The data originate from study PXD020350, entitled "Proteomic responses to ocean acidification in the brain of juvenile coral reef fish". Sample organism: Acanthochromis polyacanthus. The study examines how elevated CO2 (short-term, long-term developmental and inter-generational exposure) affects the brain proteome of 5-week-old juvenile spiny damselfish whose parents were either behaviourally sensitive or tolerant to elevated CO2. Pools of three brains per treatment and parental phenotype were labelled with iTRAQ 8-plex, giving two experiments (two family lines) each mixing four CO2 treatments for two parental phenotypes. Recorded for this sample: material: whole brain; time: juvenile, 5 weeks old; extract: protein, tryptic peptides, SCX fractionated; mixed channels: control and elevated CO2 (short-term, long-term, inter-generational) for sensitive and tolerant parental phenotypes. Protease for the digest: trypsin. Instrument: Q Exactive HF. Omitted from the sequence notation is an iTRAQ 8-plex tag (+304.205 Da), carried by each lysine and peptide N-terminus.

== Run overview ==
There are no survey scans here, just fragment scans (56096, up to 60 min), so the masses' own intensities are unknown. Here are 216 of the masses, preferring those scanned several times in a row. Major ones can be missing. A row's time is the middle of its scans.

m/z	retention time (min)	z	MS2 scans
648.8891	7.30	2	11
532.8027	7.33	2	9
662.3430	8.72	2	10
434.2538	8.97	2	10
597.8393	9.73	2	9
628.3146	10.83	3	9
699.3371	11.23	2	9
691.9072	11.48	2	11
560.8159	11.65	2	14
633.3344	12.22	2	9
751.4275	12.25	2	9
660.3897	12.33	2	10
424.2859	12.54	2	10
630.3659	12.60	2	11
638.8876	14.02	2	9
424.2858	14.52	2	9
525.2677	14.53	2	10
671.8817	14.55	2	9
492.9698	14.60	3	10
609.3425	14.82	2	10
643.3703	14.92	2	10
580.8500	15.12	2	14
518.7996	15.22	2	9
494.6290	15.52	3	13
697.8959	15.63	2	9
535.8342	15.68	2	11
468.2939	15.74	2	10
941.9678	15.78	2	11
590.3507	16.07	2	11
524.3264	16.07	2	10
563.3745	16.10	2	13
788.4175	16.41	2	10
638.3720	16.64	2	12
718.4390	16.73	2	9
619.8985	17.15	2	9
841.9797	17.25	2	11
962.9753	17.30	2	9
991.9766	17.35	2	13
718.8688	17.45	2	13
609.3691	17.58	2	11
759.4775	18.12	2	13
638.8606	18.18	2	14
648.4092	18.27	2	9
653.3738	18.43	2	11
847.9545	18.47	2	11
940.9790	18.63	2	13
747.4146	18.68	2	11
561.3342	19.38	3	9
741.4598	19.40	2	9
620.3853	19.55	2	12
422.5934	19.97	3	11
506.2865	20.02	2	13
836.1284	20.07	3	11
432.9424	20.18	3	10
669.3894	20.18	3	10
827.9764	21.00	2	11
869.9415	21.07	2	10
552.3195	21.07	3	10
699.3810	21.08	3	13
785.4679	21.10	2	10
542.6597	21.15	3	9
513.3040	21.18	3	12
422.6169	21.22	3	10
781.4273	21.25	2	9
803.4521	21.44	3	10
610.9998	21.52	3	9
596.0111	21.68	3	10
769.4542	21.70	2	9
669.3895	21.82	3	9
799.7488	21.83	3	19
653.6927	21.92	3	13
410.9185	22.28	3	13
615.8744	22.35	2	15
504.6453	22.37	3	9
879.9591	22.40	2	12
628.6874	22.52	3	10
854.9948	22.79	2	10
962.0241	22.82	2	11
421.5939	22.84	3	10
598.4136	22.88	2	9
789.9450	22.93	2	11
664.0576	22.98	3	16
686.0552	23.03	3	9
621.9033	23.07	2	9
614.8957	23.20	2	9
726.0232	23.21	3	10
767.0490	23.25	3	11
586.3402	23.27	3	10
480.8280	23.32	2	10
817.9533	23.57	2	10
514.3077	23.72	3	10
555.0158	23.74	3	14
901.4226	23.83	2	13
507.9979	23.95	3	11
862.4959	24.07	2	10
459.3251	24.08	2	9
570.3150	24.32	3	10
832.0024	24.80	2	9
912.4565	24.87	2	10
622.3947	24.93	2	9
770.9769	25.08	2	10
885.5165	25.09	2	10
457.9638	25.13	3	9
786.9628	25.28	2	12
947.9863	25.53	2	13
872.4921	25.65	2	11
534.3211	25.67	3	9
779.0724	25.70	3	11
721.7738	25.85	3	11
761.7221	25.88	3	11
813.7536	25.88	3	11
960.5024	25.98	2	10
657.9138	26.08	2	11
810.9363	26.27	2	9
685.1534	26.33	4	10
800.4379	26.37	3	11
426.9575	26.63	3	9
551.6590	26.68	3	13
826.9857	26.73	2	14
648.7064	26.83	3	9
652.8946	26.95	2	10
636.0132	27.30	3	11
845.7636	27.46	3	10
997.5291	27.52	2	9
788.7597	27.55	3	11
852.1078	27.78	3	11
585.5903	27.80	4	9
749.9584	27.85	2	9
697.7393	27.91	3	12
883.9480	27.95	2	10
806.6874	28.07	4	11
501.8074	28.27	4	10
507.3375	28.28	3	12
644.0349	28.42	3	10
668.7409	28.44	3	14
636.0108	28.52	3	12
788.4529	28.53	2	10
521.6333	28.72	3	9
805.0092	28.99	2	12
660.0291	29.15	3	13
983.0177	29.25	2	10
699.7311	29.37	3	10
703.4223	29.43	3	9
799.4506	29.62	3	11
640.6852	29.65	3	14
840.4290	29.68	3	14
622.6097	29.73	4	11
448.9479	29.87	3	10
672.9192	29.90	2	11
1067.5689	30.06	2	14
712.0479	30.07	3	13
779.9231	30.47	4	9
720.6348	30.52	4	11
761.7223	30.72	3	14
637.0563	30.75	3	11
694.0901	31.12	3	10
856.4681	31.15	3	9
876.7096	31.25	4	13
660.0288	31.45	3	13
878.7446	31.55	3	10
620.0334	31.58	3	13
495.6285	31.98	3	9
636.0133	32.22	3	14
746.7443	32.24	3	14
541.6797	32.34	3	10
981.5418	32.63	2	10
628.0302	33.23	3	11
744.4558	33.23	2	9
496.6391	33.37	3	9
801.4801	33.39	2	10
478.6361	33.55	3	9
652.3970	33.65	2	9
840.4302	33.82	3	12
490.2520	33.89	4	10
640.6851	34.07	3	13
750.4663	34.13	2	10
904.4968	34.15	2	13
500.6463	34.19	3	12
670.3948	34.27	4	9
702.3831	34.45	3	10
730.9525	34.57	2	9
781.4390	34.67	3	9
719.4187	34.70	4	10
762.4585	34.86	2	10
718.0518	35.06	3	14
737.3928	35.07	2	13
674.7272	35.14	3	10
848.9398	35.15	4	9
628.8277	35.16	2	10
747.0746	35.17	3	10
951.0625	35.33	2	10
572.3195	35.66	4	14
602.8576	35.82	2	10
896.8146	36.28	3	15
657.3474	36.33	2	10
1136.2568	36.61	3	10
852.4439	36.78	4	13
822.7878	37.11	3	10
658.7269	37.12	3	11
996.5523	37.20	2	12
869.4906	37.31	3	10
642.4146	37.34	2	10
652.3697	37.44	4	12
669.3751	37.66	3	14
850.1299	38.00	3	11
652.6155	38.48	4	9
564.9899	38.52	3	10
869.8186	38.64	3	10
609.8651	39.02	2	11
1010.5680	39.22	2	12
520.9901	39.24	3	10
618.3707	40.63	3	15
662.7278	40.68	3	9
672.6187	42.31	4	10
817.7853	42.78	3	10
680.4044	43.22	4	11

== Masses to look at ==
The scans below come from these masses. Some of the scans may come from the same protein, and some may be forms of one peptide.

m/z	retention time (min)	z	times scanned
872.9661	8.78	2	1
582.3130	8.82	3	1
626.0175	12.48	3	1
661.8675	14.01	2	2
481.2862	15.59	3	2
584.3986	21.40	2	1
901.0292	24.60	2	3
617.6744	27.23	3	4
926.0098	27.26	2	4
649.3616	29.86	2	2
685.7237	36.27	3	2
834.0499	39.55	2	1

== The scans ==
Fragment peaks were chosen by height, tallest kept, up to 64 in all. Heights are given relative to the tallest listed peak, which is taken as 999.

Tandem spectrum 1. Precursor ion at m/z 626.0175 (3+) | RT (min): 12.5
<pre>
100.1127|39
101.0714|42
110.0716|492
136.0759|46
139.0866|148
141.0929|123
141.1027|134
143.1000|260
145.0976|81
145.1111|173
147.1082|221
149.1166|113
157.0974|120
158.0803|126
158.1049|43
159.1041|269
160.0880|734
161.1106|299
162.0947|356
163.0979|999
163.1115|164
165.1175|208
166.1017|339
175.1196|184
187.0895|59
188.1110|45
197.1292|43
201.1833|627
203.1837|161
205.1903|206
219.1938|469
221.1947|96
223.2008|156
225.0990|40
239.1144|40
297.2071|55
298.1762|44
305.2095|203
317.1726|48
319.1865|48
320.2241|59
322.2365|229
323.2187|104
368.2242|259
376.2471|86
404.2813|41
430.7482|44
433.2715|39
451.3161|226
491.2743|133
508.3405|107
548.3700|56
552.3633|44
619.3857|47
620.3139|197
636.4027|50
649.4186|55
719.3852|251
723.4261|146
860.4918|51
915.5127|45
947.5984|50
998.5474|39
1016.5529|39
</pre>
Peptide: ADEVPVTHSQGK
ID confidence: confident
Source protein: ATP-binding cassette sub-family F member 1 (A0A3Q1GZW9)
Identified fragments:
451.32	y1
508.34	y2
636.40	y3
723.43	y4
860.49	y5
430.75	y5^2+
376.25	b1
491.27	b2
620.31	b3
719.39	b4
915.51	b6
1016.55	b7
998.55	b7-H2O
101.07	imm(Q)
110.07	imm(H)
305.21	tag ion

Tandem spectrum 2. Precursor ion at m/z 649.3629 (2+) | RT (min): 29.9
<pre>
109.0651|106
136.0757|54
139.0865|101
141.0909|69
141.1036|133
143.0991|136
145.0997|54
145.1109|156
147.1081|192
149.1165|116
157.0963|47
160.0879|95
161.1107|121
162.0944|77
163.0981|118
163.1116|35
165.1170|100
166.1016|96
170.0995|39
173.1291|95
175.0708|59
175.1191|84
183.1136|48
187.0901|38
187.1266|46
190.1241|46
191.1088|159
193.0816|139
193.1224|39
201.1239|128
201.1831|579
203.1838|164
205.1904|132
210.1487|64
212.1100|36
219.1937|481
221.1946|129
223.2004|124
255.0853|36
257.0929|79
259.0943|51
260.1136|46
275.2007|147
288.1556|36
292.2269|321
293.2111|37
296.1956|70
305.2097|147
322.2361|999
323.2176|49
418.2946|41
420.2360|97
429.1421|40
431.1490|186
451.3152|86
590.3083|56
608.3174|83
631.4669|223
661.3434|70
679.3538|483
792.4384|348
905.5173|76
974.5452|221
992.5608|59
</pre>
Peptide: DTSAILSISS
ID confidence: confident
Source protein: G protein-coupled receptor 37 like 1 (A0A3Q1H3M8)
Identified fragments:
193.08	y2
420.24	b1
608.32	b3
679.35	b4
792.44	b5
905.52	b6
992.56	b7
175.07	y2-H2O
288.16	y3-H2O
590.31	b3-H2O
661.34	b4-H2O
974.55	b7-H2O
305.21	tag ion

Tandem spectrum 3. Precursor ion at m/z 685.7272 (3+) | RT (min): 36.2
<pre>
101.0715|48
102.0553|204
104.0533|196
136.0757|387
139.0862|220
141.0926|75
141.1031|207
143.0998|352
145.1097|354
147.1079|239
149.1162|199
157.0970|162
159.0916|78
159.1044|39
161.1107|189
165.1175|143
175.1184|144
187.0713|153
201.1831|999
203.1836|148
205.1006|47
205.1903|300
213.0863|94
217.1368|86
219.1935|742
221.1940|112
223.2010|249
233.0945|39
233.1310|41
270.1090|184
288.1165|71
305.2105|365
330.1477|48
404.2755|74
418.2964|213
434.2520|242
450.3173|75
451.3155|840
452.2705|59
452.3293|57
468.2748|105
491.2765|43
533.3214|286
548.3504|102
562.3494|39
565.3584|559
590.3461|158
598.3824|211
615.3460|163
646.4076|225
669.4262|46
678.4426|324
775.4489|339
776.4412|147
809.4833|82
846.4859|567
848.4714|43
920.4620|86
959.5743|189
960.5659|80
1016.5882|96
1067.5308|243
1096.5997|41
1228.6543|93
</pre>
Peptide: EVLEALGETMINK
ID confidence: confident
Source protein: ATP-binding cassette sub-family F member 1 (A0A3Q1GZW9)
Identified fragments:
451.32	y1
565.36	y2
678.44	y3
809.48	y4
1096.60	y7
434.25	b1
533.32	b2
646.41	b3
775.45	b4
846.49	b5
959.57	b6
1016.59	b7
270.11	GET-H2O internal
288.12	GET internal
102.06	imm(E)
104.05	imm(M)
305.21	tag ion

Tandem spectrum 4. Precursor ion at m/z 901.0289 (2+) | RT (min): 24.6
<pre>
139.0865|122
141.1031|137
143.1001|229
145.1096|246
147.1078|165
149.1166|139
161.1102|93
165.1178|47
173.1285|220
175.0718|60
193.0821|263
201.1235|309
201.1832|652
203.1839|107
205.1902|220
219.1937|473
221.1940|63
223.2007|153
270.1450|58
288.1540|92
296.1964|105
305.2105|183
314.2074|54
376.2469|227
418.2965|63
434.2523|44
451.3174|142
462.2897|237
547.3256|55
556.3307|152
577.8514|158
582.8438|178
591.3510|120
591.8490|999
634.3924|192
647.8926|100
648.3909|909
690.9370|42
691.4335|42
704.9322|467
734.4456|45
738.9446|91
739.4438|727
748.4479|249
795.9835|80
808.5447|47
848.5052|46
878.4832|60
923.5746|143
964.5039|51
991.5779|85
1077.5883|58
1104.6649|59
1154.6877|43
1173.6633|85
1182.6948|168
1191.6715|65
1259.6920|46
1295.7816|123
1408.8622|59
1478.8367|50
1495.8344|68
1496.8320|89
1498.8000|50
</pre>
Against scan 2, this peptide measures about 503.33 Da heavier. The peaks in common include that scan's y2. Moved by the same mass: scan 2's b1 to 923.57 (b3 here), b4 to 1182.69 (b6 here), b5 to 1295.78 (b7 here), b6 to 1408.86 (b8 here).
Peptide: AKDTSAILSISS
ID confidence: confident
Source protein: G protein-coupled receptor 37 like 1 (A0A3Q1H3M8)
Identified fragments:
193.08	y2
878.48	y9
376.25	b1
808.54	b2
923.57	b3
1182.69	b6
591.85	b6^2+
1295.78	b7
648.39	b7^2+
1408.86	b8
704.93	b8^2+
748.45	b9^2+
848.51	b11^2+
175.07	y2-H2O
288.15	y3-H2O
582.84	b6-H2O^2+
739.44	b9-H2O^2+
795.98	b10-H2O^2+
173.13	LS-CO internal
201.12	LS internal
296.20	ILS-H2O internal
314.21	ILS internal
305.21	tag ion

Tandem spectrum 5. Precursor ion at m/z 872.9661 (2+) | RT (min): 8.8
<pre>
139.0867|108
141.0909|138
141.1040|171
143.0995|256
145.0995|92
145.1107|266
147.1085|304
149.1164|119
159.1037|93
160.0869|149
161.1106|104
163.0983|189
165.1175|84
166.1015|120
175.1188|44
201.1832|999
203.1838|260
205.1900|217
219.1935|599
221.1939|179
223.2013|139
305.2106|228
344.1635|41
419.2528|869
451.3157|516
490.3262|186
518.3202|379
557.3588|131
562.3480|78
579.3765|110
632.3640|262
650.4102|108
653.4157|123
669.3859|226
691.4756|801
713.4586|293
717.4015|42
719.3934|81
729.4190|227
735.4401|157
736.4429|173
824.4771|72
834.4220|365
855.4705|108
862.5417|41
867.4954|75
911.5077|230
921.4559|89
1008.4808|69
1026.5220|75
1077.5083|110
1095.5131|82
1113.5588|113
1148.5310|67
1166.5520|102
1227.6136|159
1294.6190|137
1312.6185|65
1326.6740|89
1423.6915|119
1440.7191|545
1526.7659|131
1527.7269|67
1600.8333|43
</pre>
Peptide: NVNSDSSSAQK
ID confidence: confident
Source protein: G protein-coupled receptor 37 like 1 (A0A3Q1H3M8)
Identified fragments:
451.32	y1
579.38	y2
650.41	y3
824.48	y5
911.51	y6
1026.52	y7
1113.56	y8
1227.61	y9
1326.67	y10
419.25	b1
518.32	b2
632.36	b3
719.39	b4
834.42	b5
921.46	b6
1008.48	b7
1095.51	b8
1166.55	b9
1294.62	b10
562.35	y2-NH3
1077.51	b8-H2O
1148.53	b9-H2O
490.33	a2
305.21	tag ion

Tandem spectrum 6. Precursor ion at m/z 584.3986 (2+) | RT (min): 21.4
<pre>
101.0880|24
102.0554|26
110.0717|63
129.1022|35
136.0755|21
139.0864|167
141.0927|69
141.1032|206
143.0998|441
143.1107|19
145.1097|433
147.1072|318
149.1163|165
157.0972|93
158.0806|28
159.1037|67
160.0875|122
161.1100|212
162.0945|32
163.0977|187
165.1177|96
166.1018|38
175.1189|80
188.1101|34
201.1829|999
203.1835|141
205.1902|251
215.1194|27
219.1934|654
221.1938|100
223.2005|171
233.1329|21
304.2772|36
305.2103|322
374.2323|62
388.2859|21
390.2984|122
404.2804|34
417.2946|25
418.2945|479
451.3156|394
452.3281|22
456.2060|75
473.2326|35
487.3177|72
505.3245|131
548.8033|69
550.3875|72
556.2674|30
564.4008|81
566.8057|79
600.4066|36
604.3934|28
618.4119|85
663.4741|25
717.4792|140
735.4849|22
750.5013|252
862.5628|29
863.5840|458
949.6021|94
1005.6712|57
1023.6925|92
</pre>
Peptide: no confident match

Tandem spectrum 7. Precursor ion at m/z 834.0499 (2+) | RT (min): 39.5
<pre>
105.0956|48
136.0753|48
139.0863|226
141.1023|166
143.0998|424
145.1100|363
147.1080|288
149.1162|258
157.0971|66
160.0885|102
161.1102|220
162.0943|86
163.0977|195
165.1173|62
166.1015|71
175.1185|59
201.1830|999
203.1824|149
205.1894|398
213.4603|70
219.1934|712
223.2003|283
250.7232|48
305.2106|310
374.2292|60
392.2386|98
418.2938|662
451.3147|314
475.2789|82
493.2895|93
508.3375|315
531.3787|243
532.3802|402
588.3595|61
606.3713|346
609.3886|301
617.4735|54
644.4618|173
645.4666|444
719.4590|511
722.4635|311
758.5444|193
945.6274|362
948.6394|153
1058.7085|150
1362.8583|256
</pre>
Peptide: STLLLLLTGK
ID confidence: confident
Source protein: ATP-binding cassette sub-family F member 1 (A0A3Q1GZW9)
Identified fragments:
451.31	y1
508.34	y2
609.39	y3
722.46	y4
948.64	y6
392.24	b1
493.29	b2
606.37	b3
719.46	b4
945.63	b6
1058.71	b7
475.28	b2-H2O
588.36	b3-H2O
305.21	tag ion

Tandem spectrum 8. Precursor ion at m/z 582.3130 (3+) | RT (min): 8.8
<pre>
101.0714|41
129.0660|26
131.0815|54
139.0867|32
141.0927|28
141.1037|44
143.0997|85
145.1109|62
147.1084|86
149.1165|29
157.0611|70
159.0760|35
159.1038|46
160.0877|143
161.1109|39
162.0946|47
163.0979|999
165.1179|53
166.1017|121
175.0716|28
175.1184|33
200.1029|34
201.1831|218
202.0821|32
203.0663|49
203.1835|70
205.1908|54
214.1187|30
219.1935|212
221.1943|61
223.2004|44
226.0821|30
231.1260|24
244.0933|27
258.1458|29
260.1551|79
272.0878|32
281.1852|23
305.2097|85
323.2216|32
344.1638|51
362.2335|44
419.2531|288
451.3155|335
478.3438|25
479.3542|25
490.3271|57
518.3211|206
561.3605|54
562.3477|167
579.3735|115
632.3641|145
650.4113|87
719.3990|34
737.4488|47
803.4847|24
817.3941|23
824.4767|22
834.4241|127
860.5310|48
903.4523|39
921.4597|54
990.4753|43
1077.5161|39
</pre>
The same neutral mass as scan 5, at another charge and at about the same time. Recurring here: that scan's b3, b4, b5, b6, y1, y2, y3 and y5.
Peptide: NVNSDSSSAQK
ID confidence: confident
Source protein: G protein-coupled receptor 37 like 1 (A0A3Q1H3M8)
Identified fragments:
451.32	y1
579.37	y2
650.41	y3
737.45	y4
824.48	y5
419.25	b1
518.32	b2
632.36	b3
719.40	b4
834.42	b5
921.46	b6
561.36	y2-H2O
562.35	y2-NH3
817.39	b5-NH3
903.45	b6-H2O
990.48	b7-H2O
1077.52	b8-H2O
490.33	a2
101.07	imm(Q)
305.21	tag ion

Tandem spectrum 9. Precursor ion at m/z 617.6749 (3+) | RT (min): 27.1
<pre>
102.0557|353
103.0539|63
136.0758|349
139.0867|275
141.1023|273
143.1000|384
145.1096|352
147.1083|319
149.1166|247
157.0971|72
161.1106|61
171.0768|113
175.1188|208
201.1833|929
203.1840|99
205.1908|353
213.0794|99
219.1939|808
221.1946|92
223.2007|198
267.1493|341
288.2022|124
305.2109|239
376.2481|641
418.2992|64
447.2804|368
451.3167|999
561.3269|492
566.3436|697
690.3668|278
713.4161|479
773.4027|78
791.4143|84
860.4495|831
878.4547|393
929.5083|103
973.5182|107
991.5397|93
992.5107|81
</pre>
Peptide: AANETSIFFDK
ID confidence: confident
Source protein: G protein-coupled receptor 37 like 1 (A0A3Q1H3M8)
Identified fragments:
451.32	y1
566.34	y2
713.42	y3
376.25	b1
447.28	b2
561.33	b3
690.37	b4
791.41	b5
878.45	b6
991.54	b7
773.40	b5-H2O
860.45	b6-H2O
973.52	b7-H2O
102.06	imm(E)
305.21	tag ion

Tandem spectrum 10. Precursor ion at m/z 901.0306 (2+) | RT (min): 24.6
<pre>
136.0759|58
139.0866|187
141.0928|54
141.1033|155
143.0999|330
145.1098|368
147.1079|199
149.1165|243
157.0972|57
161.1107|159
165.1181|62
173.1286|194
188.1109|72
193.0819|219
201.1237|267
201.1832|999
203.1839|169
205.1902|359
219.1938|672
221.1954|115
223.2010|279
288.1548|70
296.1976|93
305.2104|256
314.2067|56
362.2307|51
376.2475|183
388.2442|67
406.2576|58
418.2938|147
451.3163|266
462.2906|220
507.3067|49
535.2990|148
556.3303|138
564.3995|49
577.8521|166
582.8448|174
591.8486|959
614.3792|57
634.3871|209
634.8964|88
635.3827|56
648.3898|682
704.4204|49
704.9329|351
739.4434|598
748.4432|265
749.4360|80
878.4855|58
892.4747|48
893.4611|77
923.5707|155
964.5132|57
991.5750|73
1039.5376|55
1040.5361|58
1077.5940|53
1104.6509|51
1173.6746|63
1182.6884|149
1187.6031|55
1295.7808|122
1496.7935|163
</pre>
Same precursor as scan 4 and at about the same time. Recurring here: that scan's b6, b6^2+, b7, b7^2+, b8^2+, b9^2+, y2 and y9.
Peptide: AKDTSAILSISS
ID confidence: confident
Source protein: G protein-coupled receptor 37 like 1 (A0A3Q1H3M8)
Identified fragments:
193.08	y2
878.49	y9
376.25	b1
923.57	b3
1182.69	b6
591.85	b6^2+
1295.78	b7
648.39	b7^2+
704.93	b8^2+
748.44	b9^2+
288.15	y3-H2O
582.84	b6-H2O^2+
739.44	b9-H2O^2+
296.20	ILS-H2O internal
314.21	ILS internal
305.21	tag ion

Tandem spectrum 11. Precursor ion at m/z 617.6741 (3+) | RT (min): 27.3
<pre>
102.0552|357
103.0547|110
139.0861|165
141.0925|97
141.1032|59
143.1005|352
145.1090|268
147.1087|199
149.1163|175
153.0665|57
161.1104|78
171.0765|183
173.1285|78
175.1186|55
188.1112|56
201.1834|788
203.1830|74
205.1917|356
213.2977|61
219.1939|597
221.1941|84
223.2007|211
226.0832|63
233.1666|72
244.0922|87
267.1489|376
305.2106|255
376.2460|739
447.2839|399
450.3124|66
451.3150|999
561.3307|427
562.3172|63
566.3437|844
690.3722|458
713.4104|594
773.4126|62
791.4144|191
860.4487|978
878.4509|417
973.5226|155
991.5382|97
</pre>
The same precursor as scan 9 and at about the same time. Recurring here: that scan's b3, b4, b5, b6, b7, y1, y2 and y3.
Peptide: AANETSIFFDK
ID confidence: confident
Source protein: G protein-coupled receptor 37 like 1 (A0A3Q1H3M8)
Identified fragments:
451.32	y1
566.34	y2
713.41	y3
376.25	b1
447.28	b2
561.33	b3
690.37	b4
791.41	b5
878.45	b6
991.54	b7
773.41	b5-H2O
860.45	b6-H2O
973.52	b7-H2O
226.08	NE-H2O internal
244.09	NE internal
102.06	imm(E)
305.21	tag ion

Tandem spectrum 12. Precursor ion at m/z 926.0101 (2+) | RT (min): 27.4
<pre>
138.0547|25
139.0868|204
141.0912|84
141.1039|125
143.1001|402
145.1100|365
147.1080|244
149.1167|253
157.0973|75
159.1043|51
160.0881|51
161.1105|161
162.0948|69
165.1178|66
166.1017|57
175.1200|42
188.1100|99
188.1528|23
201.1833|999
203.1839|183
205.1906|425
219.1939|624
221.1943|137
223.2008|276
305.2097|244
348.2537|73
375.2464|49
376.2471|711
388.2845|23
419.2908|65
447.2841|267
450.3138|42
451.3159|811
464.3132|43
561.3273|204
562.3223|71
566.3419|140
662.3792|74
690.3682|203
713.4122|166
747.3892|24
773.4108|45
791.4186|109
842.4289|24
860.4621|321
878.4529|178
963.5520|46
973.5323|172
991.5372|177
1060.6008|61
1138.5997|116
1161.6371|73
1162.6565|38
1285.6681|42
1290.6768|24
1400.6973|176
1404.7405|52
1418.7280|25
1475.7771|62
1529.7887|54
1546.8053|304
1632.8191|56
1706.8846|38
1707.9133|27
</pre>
Same neutral mass as scan 9, in a different charge state and at about the same time. The peaks in common include scan 9's b3, b4, b5, b6, b7, y1, y2 and y3.
Peptide: AANETSIFFDK
ID confidence: confident
Source protein: G protein-coupled receptor 37 like 1 (A0A3Q1H3M8)
Identified fragments:
451.32	y1
566.34	y2
713.41	y3
1060.60	y6
1161.64	y7
1290.68	y8
1404.74	y9
1475.78	y10
376.25	b1
447.28	b2
561.33	b3
690.37	b4
791.42	b5
878.45	b6
991.54	b7
1138.60	b8
1285.67	b9
1400.70	b10
773.41	b5-H2O
973.53	b7-H2O
348.25	a1
419.29	a2
662.38	a4
305.21	tag ion

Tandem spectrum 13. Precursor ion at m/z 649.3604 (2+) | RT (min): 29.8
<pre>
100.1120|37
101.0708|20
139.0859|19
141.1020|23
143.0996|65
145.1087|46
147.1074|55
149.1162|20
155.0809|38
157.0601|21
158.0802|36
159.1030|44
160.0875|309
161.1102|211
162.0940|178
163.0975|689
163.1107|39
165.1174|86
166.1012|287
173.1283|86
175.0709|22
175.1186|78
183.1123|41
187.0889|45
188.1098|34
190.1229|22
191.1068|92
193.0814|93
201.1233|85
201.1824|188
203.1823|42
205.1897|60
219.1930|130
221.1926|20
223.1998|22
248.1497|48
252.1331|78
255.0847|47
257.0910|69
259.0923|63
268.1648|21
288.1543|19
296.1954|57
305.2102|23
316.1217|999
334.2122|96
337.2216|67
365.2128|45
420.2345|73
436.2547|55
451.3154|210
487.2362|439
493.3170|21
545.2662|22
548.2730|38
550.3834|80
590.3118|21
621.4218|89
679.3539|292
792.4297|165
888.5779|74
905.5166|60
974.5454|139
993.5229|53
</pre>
Same precursor as scan 2 and at about the same time. The peaks in common include scan 2's b1, b4, b5, b6 and y2.
Peptide: DTSAILSISS
ID confidence: probable
Source protein: G protein-coupled receptor 37 like 1 (A0A3Q1H3M8)
Identified fragments:
193.08	y2
420.23	b1
679.35	b4
792.43	b5
905.52	b6
175.07	y2-H2O
288.15	y3-H2O
590.31	b3-H2O
974.55	b7-H2O
305.21	tag ion

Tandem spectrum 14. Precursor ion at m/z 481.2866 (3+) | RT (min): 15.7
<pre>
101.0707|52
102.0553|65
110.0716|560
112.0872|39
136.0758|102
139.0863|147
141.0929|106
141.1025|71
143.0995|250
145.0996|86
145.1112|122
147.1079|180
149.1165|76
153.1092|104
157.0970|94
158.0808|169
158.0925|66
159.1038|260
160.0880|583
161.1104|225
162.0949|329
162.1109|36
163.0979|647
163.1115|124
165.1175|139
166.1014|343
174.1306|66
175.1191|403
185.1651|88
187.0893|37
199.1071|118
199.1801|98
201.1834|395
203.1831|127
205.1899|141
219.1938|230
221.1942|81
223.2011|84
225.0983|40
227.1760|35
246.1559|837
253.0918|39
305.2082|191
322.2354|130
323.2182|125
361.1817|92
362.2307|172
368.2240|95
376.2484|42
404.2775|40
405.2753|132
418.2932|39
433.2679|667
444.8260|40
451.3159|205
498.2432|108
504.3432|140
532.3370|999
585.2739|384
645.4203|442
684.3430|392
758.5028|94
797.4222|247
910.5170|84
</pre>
Peptide: GAVIIVSHDAR
ID confidence: confident
Source protein: ATP-binding cassette sub-family F member 1 (A0A3Q1GZW9)
Identified fragments:
175.12	y1
246.16	y2
361.18	y3
498.24	y4
585.27	y5
684.34	y6
797.42	y7
910.52	y8
362.23	b1
433.27	b2
532.34	b3
645.42	b4
758.50	b5
158.09	y1-NH3
405.28	a2
504.34	a3
199.18	II-CO internal
225.10	SH internal
227.18	II internal
253.09	HD internal
110.07	imm(H)
112.09	imm(R-NH3)

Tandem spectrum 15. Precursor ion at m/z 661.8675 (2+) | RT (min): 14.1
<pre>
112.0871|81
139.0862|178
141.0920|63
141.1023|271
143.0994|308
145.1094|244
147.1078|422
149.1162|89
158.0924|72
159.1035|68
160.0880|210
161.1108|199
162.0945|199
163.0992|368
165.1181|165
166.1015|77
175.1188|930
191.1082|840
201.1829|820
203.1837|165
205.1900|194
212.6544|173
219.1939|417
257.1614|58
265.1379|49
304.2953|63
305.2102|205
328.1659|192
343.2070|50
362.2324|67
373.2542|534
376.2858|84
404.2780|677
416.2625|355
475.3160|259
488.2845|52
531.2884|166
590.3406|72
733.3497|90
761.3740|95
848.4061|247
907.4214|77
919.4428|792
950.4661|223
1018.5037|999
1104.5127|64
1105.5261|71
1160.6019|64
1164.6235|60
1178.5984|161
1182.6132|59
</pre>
Peptide: VASGSEDVVR
ID confidence: probable
Source protein: G protein-coupled receptor 37 like 1 (A0A3Q1H3M8)
Identified fragments:
175.12	y1
373.25	y3
488.28	y4
761.37	y7
848.41	y8
919.44	y9
404.28	b1
475.32	b2
950.47	b7
158.09	y1-NH3
257.16	y2-NH3
376.29	a1
112.09	imm(R-NH3)
305.21	tag ion

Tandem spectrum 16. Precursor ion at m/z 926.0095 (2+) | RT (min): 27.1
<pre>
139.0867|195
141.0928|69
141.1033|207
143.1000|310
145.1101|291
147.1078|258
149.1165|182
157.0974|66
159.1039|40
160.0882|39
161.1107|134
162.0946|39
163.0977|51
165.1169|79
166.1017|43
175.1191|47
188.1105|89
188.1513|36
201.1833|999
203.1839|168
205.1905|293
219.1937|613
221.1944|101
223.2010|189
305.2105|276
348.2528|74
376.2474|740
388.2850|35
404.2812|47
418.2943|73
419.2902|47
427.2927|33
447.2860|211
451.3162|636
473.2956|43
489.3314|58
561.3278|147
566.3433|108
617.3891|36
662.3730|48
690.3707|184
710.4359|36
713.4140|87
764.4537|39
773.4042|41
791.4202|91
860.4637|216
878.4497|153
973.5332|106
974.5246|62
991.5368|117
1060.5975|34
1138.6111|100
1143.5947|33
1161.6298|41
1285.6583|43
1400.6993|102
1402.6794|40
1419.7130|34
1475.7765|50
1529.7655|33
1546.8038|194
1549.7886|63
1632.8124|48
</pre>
Same precursor as scan 12 and at about the same time. Shared peaks include scan 12's b9, b10, y1, y2, y3, y6, y7 and y10.
Peptide: AANETSIFFDK
ID confidence: confident
Source protein: G protein-coupled receptor 37 like 1 (A0A3Q1H3M8)
Identified fragments:
451.32	y1
566.34	y2
713.41	y3
1060.60	y6
1161.63	y7
1475.78	y10
376.25	b1
447.29	b2
561.33	b3
690.37	b4
791.42	b5
878.45	b6
991.54	b7
1138.61	b8
1285.66	b9
1400.70	b10
773.40	b5-H2O
973.53	b7-H2O
348.25	a1
419.29	a2
662.37	a4
305.21	tag ion

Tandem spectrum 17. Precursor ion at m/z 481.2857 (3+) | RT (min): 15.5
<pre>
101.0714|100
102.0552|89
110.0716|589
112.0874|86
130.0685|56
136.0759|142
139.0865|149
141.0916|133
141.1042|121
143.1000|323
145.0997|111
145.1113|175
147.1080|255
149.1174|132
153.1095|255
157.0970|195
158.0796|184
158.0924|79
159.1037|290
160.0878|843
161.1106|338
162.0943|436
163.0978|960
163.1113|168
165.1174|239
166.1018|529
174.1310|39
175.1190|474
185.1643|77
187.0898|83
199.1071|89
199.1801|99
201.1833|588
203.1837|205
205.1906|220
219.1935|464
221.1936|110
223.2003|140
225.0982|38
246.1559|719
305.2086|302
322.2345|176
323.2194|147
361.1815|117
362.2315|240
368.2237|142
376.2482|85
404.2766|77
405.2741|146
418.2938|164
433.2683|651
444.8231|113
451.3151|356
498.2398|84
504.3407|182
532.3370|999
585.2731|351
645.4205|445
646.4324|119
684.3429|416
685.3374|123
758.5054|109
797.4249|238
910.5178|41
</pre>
The same precursor as scan 14 and at about the same time. Recurring here: that scan's y1, y2, y3, y4, y5, y6, y7 and y8.
Peptide: GAVIIVSHDAR
ID confidence: confident
Source protein: ATP-binding cassette sub-family F member 1 (A0A3Q1GZW9)
Identified fragments:
175.12	y1
246.16	y2
361.18	y3
498.24	y4
585.27	y5
684.34	y6
797.42	y7
910.52	y8
362.23	b1
433.27	b2
532.34	b3
645.42	b4
758.51	b5
158.09	y1-NH3
405.27	a2
504.34	a3
110.07	imm(H)
112.09	imm(R-NH3)

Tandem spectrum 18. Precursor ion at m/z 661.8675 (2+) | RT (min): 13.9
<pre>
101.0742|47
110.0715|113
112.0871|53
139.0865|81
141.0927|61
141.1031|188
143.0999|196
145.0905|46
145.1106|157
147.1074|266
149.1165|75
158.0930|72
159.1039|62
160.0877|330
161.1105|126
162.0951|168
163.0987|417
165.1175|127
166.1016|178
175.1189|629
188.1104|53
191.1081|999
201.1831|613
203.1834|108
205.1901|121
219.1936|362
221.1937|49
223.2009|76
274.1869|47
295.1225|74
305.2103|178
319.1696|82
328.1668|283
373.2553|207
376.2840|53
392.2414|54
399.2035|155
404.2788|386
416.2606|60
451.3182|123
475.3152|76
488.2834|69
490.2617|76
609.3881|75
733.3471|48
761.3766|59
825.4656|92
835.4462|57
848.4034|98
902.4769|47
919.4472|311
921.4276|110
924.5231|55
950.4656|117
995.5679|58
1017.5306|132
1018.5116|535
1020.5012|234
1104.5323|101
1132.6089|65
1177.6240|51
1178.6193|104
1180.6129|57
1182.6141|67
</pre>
Same precursor as scan 15 and at about the same time. Shared peaks include scan 15's b2, b7, y1, y3, y4, y7, y8 and y9.
Peptide: VASGSEDVVR
ID confidence: probable
Source protein: G protein-coupled receptor 37 like 1 (A0A3Q1H3M8)
Identified fragments:
175.12	y1
274.19	y2
373.26	y3
488.28	y4
761.38	y7
848.40	y8
919.45	y9
404.28	b1
475.32	b2
835.45	b6
950.47	b7
158.09	y1-NH3
376.28	a1
112.09	imm(R-NH3)
305.21	tag ion

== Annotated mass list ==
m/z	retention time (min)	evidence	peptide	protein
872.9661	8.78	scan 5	NVNSDSSSAQK	G protein-coupled receptor 37 like 1 (A0A3Q1H3M8)
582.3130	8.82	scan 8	NVNSDSSSAQK	G protein-coupled receptor 37 like 1 (A0A3Q1H3M8)
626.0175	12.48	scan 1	ADEVPVTHSQGK	ATP-binding cassette sub-family F member 1 (A0A3Q1GZW9)
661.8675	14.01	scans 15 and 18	VASGSEDVVR	G protein-coupled receptor 37 like 1 (A0A3Q1H3M8)
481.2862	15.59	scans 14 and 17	GAVIIVSHDAR	ATP-binding cassette sub-family F member 1 (A0A3Q1GZW9)
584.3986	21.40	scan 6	unlabelled	-
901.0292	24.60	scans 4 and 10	AKDTSAILSISS	G protein-coupled receptor 37 like 1 (A0A3Q1H3M8)
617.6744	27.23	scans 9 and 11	AANETSIFFDK	G protein-coupled receptor 37 like 1 (A0A3Q1H3M8)
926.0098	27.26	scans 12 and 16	AANETSIFFDK	G protein-coupled receptor 37 like 1 (A0A3Q1H3M8)
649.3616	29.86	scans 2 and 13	DTSAILSISS	G protein-coupled receptor 37 like 1 (A0A3Q1H3M8)
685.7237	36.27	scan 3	EVLEALGETMINK	ATP-binding cassette sub-family F member 1 (A0A3Q1GZW9)
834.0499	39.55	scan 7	STLLLLLTGK	ATP-binding cassette sub-family F member 1 (A0A3Q1GZW9)

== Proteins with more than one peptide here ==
- Scans 1, 3, 7, 14 and 17: 4 peptides of ATP-binding cassette sub-family F member 1 (A0A3Q1GZW9). These scans cover residues 50-61, 631-640, 756-766 and 796-808 of its 811 residues.
- Scans 2, 4, 5, 8, 9, 10, 11, 12, 13, 15, 16 and 18: 5 peptides of G protein-coupled receptor 37 like 1 (A0A3Q1H3M8). These scans cover residues 82-91, 271-281 and 404-426 of its 426 residues.